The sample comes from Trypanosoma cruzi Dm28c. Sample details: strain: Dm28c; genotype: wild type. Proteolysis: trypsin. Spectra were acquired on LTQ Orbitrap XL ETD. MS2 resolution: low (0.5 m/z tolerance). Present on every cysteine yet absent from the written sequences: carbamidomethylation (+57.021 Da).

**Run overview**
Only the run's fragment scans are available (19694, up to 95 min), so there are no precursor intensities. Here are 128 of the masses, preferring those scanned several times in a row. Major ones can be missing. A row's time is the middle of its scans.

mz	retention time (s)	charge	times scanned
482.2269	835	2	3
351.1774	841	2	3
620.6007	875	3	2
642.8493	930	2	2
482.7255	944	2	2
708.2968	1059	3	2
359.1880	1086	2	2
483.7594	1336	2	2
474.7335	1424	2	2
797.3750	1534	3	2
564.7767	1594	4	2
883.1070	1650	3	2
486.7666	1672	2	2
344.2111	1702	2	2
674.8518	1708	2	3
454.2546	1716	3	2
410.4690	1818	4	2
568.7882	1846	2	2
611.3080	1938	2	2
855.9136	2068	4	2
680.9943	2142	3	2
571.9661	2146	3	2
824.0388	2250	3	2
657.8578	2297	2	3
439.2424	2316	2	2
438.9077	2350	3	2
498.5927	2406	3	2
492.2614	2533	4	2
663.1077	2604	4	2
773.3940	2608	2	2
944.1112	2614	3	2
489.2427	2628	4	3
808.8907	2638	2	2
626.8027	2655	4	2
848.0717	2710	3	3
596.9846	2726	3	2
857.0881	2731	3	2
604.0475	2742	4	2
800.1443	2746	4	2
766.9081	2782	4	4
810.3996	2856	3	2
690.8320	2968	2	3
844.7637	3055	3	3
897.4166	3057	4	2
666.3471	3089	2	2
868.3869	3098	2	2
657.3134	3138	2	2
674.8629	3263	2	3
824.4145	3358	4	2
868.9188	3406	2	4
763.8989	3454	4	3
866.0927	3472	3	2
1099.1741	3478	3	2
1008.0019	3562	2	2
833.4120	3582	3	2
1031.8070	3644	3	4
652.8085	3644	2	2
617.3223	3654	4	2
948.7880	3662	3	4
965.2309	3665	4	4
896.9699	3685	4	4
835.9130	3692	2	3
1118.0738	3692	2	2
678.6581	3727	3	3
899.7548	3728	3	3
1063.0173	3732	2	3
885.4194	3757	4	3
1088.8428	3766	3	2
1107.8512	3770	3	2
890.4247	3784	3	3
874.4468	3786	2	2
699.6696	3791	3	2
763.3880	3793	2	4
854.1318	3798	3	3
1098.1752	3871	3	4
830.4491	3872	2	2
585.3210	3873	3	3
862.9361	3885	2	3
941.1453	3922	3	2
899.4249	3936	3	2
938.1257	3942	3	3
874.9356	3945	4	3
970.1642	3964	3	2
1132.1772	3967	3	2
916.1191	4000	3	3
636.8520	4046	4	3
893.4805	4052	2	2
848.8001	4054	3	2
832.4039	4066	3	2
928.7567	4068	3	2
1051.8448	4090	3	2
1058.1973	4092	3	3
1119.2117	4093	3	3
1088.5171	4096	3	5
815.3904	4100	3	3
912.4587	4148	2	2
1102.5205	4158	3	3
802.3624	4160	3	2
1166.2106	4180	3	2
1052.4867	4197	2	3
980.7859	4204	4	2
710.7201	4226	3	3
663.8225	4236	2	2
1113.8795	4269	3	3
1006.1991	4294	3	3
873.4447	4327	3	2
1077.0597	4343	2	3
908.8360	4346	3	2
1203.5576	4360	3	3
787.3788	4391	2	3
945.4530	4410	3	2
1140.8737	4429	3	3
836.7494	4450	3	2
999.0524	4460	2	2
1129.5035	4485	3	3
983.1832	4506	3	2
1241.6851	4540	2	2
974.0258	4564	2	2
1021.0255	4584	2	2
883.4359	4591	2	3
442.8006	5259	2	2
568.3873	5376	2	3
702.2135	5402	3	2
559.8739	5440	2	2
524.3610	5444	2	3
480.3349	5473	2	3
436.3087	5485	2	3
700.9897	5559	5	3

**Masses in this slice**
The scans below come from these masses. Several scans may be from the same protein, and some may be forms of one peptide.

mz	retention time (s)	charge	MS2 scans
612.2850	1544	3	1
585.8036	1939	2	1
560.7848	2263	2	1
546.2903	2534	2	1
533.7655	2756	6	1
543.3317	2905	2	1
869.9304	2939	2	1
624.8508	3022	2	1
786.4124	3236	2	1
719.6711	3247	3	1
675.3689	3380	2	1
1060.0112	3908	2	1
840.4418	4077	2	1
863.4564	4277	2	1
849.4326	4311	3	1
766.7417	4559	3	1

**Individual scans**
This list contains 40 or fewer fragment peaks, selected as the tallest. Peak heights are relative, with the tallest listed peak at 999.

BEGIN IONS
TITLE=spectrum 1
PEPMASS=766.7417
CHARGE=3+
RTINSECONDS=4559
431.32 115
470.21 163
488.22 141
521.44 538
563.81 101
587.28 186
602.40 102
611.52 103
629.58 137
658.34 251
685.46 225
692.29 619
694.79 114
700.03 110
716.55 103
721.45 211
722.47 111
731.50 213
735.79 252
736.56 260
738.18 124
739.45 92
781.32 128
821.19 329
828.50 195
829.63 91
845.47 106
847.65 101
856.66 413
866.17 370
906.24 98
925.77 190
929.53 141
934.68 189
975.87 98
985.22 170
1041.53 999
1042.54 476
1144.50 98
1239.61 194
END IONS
Peaks accounted for:
602.40: y5
845.47: y7
1041.53: y9
521.44: y9^2
685.46: y12^2
735.79: y13^2
821.19: y15^2
856.66: y16^2
906.24: y17^2
934.68: y18^2
985.22: y19^2
431.32: b4
488.22: b5
587.28: b6
658.34: b7
828.50: b9
929.53: b10
1144.50: b12
629.58: b13^2
847.65: y16-H2O^2
470.21: b5-H2O
739.45: b8-H2O
563.81: b12-H2O^2
1239.61: b13-H2O
829.63: b9 M+1
1042.54: y9 M+1
Candidate peptides:
#1 (ac)-SSLTGVAVATNTLPVENWGALR [0.99]
From: Histone chaperone RTT106/FACT complex subunit SPT16-like middle domain-containing protein (C4B63_4g116, A0A2V2W1X5)

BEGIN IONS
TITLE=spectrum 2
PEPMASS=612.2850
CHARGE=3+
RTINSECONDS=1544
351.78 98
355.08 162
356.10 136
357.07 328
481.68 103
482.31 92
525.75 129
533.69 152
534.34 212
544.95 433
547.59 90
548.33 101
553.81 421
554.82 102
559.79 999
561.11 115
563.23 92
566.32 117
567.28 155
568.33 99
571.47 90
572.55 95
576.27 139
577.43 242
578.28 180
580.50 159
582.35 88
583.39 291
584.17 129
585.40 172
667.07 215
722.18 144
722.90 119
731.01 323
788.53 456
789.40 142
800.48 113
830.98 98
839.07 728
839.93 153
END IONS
Peaks accounted for:
544.95: y8^2
667.07: y10^2
731.01: y11^2
788.53: y12^2
839.07: y13^2
559.79: y13^3
567.28: b10^2
830.98: b14^2
357.07: b4-H2O
Candidate peptides:
#1 SATDQEDKEELERER [0.99]
From: Uncharacterized protein (C4B63_18g252, A0A2V2VJS5)

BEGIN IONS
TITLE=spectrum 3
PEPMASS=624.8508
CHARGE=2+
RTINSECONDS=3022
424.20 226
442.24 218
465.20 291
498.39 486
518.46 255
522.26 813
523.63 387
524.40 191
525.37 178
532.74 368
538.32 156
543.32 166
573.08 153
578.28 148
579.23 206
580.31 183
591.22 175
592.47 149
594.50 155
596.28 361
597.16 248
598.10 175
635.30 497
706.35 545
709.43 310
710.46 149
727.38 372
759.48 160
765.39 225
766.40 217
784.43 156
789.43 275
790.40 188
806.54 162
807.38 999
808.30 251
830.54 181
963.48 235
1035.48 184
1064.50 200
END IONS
Peaks accounted for:
465.20: y4
522.26: y5
635.30: y6
706.35: y7
807.38: y8
963.48: y10
1064.50: y11
532.74: y11^2
442.24: b5
543.32: b6
727.38: b8
784.43: b9
789.43: y8-H2O
424.20: b5-H2O
596.28: b7-H2O
709.43: b8-H2O
710.46: b8-H2O M+1
808.30: y8 M+1
Candidate peptides:
#1 ALTGVTALGGFNK [0.99]
From: Histone chaperone RTT106/FACT complex subunit SPT16-like middle domain-containing protein (C4B63_4g116, A0A2V2W1X5)

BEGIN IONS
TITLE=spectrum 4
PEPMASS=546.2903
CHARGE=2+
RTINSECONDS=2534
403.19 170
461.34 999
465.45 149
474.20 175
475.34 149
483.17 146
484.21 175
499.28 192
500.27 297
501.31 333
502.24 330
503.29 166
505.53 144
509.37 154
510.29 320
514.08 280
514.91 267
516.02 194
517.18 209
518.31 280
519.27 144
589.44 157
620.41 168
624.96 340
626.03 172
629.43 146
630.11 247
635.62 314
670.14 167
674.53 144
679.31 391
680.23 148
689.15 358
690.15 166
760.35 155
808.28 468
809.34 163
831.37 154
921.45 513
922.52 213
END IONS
Peaks accounted for:
403.19: y4
679.31: y6
808.28: y7
921.45: y8
461.34: y8^2
760.35: b7
831.37: b8
680.23: y6 M+1
809.34: y7 M+1
922.52: y8 M+1
Candidate peptides:
#1 AVIEEFAANK [0.99]
From: Uncharacterized protein (TCDM_03266, V5BJK7)

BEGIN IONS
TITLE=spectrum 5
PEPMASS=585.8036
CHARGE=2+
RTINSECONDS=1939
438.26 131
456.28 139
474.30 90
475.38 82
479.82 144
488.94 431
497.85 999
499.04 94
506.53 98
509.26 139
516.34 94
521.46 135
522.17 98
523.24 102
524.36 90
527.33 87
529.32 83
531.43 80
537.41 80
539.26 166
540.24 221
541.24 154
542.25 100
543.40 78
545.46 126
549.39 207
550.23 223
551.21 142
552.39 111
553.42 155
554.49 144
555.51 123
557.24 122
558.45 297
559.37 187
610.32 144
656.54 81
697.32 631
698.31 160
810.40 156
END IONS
Peaks accounted for:
509.26: y4
610.32: y5
697.32: y6
810.40: y7
474.30: b5
497.85: y9-H2O^2
456.28: b5-H2O or y8^2
698.31: y6 M+1
Candidate peptides:
#1 ASTTLSTYAQK [0.99]
From: Phosphoinositide-binding protein (TCDM_03350, V5B3T2)

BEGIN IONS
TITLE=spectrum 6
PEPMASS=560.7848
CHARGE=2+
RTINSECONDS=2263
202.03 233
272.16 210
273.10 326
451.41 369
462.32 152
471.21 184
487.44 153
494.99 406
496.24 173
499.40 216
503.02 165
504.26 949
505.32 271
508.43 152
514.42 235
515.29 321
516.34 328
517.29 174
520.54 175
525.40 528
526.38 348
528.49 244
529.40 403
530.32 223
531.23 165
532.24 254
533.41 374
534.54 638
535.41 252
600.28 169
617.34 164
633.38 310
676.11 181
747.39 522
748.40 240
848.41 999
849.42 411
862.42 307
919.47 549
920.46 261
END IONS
Peaks accounted for:
504.26: y4
633.38: y5
747.39: y6
848.41: y7
919.47: y8
202.03: b2
273.10: b3
617.34: b6
471.21: b5-NH3
600.28: b6-NH3
505.32: y4 M+1
748.40: y6 M+1
849.42: y7 M+1
920.46: y8 M+1
Candidate peptides:
#1 NSATNEPLFK [0.99]
From: Uncharacterized protein (TCDM_00457, V5DTF6)

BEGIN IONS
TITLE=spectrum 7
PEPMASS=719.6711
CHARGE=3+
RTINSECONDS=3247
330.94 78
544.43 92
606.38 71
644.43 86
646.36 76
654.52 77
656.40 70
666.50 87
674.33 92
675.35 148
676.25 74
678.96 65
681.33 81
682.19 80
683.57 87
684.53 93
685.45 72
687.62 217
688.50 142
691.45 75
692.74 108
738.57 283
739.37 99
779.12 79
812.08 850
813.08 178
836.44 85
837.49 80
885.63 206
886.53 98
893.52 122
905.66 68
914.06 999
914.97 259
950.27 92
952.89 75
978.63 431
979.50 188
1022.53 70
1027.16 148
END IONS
Peaks accounted for:
544.43: y10^2
644.43: y12^2
738.57: y14^2
812.08: y15^2
885.63: y16^2
914.06: y17^2
978.63: y18^2
330.94: b3
678.96: y13-H2O^2
Candidate peptides:
#1 NSEGFFTSSLGEGVNHAFTR [0.90]
From: Phosphoinositide-binding protein (TCDM_03350, V5B3T2)

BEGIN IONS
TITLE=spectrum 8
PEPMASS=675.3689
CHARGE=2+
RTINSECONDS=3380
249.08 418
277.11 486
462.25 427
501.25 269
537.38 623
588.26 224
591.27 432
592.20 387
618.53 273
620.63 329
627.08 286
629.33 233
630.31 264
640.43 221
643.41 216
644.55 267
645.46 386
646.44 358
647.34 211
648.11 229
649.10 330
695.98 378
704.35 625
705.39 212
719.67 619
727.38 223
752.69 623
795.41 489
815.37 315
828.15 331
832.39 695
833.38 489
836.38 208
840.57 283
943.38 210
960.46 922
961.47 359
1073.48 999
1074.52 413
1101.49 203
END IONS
Peaks accounted for:
462.25: y4
591.27: y5
704.35: y6
832.39: y7
960.46: y8
1073.48: y9
537.38: y9^2
277.11: b2
943.38: y8-NH3
501.25: b4-NH3
629.33: b5-NH3
249.08: a2
705.39: y6 M+1
961.47: y8 M+1
1074.52: y9 M+1
Candidate peptides:
#1 LYIQQLEDSIK [0.99]
From: Phosphoinositide-binding protein (TCDM_03350, V5B3T2)

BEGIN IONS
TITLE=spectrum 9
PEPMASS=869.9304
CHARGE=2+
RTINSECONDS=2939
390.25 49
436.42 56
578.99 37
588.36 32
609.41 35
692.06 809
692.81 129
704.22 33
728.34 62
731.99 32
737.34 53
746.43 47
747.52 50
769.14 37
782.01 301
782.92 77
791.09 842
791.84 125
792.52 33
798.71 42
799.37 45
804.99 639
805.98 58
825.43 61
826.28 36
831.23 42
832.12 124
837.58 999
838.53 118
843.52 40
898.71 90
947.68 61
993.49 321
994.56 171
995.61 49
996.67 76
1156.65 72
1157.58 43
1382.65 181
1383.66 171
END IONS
Peaks accounted for:
609.41: y5
993.49: y9
1156.65: y10
578.99: y10^2
1382.65: y12
692.06: y12^2
791.09: y14^2
746.43: b7
843.52: b8
792.52: y7-NH3
782.01: y14-H2O^2
728.34: b7-H2O
825.43: b8-H2O
826.28: b8-H2O M+1
994.56: y9 M+1
1157.58: y10 M+1
1383.66: y12 M+1
Candidate peptides:
#1 SAPTPEYPSTVYEIGK [0.90]
From: Uncharacterized protein (TCDM_00457, V5DTF6)

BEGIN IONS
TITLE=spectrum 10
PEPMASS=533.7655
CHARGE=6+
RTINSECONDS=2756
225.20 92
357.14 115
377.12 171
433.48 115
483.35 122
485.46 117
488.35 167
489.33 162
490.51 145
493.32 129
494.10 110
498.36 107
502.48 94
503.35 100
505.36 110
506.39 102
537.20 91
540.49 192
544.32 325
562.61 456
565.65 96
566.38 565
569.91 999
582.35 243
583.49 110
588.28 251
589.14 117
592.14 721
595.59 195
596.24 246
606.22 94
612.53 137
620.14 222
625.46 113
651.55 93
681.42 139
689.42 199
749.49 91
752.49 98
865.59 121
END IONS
Peaks accounted for: none made
Candidate peptides: none found

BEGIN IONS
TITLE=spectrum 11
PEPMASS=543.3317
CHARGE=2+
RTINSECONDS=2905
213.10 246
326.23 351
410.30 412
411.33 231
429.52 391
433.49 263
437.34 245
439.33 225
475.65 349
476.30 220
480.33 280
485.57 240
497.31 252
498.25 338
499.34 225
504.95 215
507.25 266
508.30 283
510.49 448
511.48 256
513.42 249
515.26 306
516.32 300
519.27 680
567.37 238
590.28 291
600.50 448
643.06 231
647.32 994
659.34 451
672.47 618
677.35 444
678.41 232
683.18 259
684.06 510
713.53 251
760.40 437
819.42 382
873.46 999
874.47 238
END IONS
Peaks accounted for:
590.28: y6
647.32: y7
760.40: y8
873.46: y9
437.34: y9^2
213.10: b2
326.23: b3
439.33: b4
874.47: y9 M+1
Candidate peptides:
#1 IVLLGESAVGK [0.80]
From: Putative Ras-related protein Rab5A (Rab5, Q58XP3), if the peptide is right

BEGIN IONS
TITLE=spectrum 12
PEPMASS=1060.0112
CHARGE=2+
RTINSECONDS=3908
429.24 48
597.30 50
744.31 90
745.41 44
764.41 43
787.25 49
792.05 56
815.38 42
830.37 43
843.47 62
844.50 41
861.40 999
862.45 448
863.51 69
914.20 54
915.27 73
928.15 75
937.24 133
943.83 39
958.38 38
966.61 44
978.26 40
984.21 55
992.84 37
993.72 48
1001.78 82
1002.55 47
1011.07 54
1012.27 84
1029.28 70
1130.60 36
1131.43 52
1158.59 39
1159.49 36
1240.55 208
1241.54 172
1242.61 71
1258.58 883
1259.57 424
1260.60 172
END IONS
Peaks accounted for:
764.41: y7
861.40: y8
787.25: b6
915.27: b7
1029.28: b8
1130.60: b9
1258.58: b11
937.24: b17^2
1001.78: b18^2
1012.27: b8-NH3
1240.55: b11-H2O
862.45: y8 M+1
1259.57: b11 M+1
Candidate peptides:
#1 EYPHLFQNTGAPPFSSVEV [0.99]
From: Uncharacterized protein (C4B63_18g252, A0A2V2VJS5)

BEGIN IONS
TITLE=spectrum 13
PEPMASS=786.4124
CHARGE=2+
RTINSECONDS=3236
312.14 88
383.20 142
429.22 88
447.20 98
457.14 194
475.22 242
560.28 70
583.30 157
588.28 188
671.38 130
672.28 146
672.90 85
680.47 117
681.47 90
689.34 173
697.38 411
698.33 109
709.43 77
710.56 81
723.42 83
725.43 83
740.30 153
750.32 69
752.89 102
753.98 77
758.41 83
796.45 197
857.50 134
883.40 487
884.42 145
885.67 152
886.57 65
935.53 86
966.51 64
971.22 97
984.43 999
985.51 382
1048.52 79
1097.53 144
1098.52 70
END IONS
Peaks accounted for:
383.20: y3
583.30: y5
697.38: y6
796.45: y7
883.40: y8
984.43: y9
1097.53: y10
475.22: b4
588.28: b5
689.34: b6
966.51: y9-H2O
457.14: b4-H2O
671.38: b6-H2O
672.28: b6-NH3
758.41: b7-H2O
857.50: b8-H2O
447.20: a4
560.28: a5
1048.52: a10
312.14: y2 or b3
698.33: y6 M+1
884.42: y8 M+1
985.51: y9 M+1
1098.52: y10 M+1
Candidate peptides:
#1 (pyro)-QVTYITSVNSIAHR [0.99]
From: Uncharacterized protein (TCDM_00457, V5DTF6)

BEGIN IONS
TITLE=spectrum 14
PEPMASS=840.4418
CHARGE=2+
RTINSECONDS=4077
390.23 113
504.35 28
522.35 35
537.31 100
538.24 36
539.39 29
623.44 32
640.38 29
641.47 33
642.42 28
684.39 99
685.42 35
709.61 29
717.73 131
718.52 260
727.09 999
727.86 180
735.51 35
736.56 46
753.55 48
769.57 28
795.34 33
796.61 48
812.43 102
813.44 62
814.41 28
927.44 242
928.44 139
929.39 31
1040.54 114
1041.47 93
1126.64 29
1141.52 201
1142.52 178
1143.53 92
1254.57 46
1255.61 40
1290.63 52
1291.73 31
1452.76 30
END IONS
Peaks accounted for:
390.23: y3
537.31: y4
684.39: y5
812.43: y6
927.44: y7
1040.54: y8
1141.52: y9
1254.57: y10
1452.76: y12
727.09: y12^2
640.38: b6
753.55: b7
1290.63: b11
795.34: y6-NH3
522.35: b5-NH3
623.44: b6-NH3
735.51: b7-H2O
736.56: b7-NH3
1126.64: b10-NH3
538.24: y4 M+1
685.42: y5 M+1
813.44: y6 M+1
928.44: y7 M+1
1041.47: y8 M+1
1142.52: y9 M+1
1255.61: y10 M+1
1291.73: b11 M+1
Candidate peptides:
#1 LNPTLTLDQFFSQR [0.99]
From: Uncharacterized protein (C4B63_18g252, A0A2V2VJS5)

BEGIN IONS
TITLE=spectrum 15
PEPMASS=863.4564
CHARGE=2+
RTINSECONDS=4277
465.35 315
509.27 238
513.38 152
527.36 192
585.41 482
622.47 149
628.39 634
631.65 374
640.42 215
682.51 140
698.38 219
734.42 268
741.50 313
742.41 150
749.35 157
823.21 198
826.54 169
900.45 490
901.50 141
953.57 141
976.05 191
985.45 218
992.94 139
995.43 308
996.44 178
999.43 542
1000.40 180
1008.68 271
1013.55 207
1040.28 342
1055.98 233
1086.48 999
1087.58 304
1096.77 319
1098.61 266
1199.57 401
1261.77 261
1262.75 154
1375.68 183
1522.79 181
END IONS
Peaks accounted for:
465.35: y4
628.39: y5
741.50: y6
999.43: y8
1086.48: y9
1199.57: y10
527.36: b6
640.42: b7
985.45: b10
1098.61: b11
1261.77: b12
1375.68: b13
1522.79: b14
509.27: b6-H2O
622.47: b7-H2O
742.41: y6 M+1
1000.40: y8 M+1
1087.58: y9 M+1
1262.75: b12 M+1
Candidate peptides:
#1 AALSALLSEEIYNFGK [0.99]
From: PCI domain-containing protein (TCDM_05346, V5AZ27)

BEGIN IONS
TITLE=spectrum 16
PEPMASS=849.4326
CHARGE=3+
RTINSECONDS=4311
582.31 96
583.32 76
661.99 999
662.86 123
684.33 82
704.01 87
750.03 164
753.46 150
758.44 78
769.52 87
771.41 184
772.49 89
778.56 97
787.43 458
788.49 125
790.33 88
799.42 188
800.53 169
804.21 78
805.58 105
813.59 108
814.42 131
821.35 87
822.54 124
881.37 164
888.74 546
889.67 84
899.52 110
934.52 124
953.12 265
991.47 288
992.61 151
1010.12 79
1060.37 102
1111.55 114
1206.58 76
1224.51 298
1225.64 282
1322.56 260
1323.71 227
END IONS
Peaks accounted for:
787.43: y7
934.52: y8
991.47: y9
1322.56: y12
661.99: y12^2
888.74: y16^2
953.12: y17^2
1060.37: y19^2
771.41: b7
1111.55: b10
1224.51: b11
778.56: b14^2
753.46: b7-H2O
1206.58: b11-H2O
769.52: b14-H2O^2 or y7-H2O
772.49: b7 M+1
788.49: y7 M+1
992.61: y9 M+1
1323.71: y12 M+1
Candidate peptides:
#1 EQAVTLEPQDIPAYGFPLLSSDR [0.90]
From: Uncharacterized protein (TCDM_03266, V5BJK7)

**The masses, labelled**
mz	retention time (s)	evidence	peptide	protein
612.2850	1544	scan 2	SATDQEDKEELERER	Uncharacterized protein (A0A2V2VJS5)
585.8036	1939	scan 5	ASTTLSTYAQK	Phosphoinositide-binding protein (V5B3T2)
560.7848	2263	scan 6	NSATNEPLFK	Uncharacterized protein (V5DTF6)
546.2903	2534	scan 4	AVIEEFAANK	Uncharacterized protein (V5BJK7)
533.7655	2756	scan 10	unassigned	-
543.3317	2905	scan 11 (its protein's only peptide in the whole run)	IVLLGESAVGK (uncertain)	Rab5, if the peptide is right (rests on one peptide)
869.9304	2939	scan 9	SAPTPEYPSTVYEIGK	Uncharacterized protein (V5DTF6)
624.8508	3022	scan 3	ALTGVTALGGFNK	Histone chaperone RTT106/FACT complex subunit SPT16-like middle domain-containing protein (A0A2V2W1X5)
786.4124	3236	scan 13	(pyro)-QVTYITSVNSIAHR	Uncharacterized protein (V5DTF6)
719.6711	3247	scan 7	NSEGFFTSSLGEGVNHAFTR	Phosphoinositide-binding protein (V5B3T2)
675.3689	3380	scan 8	LYIQQLEDSIK	Phosphoinositide-binding protein (V5B3T2)
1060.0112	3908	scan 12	EYPHLFQNTGAPPFSSVEV	Uncharacterized protein (A0A2V2VJS5)
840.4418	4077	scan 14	LNPTLTLDQFFSQR	Uncharacterized protein (A0A2V2VJS5)
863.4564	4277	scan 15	AALSALLSEEIYNFGK	PCI domain-containing protein (V5AZ27)
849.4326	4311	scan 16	EQAVTLEPQDIPAYGFPLLSSDR	Uncharacterized protein (V5BJK7)
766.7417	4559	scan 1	(ac)-SSLTGVAVATNTLPVENWGALR	Histone chaperone RTT106/FACT complex subunit SPT16-like middle domain-containing protein (A0A2V2W1X5)

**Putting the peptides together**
- Scans 1 and 3: 2 peptides of Histone chaperone RTT106/FACT complex subunit SPT16-like middle domain-containing protein (C4B63_4g116, A0A2V2W1X5). These scans cover residues 2-23 and 375-387 of its 566 residues.
- Scans 2, 12 and 14: 3 peptides of Uncharacterized protein (C4B63_18g252, A0A2V2VJS5). These scans cover residues 36-50, 161-174 and 233-251 of its 251 residues.
- Scans 4 and 16: 2 peptides of Uncharacterized protein (TCDM_03266, V5BJK7). These scans cover residues 231-240 and 597-619 of its 1199 residues.
- Scans 5, 7 and 8: 3 peptides of Phosphoinositide-binding protein (TCDM_03350, V5B3T2). These scans cover residues 33-43, 144-163 and 197-207 of its 422 residues.
- Scans 6, 9 and 13: 3 peptides of Uncharacterized protein (TCDM_00457, V5DTF6). These scans cover residues 508-523, 744-753 and 1016-1029 of its 1472 residues.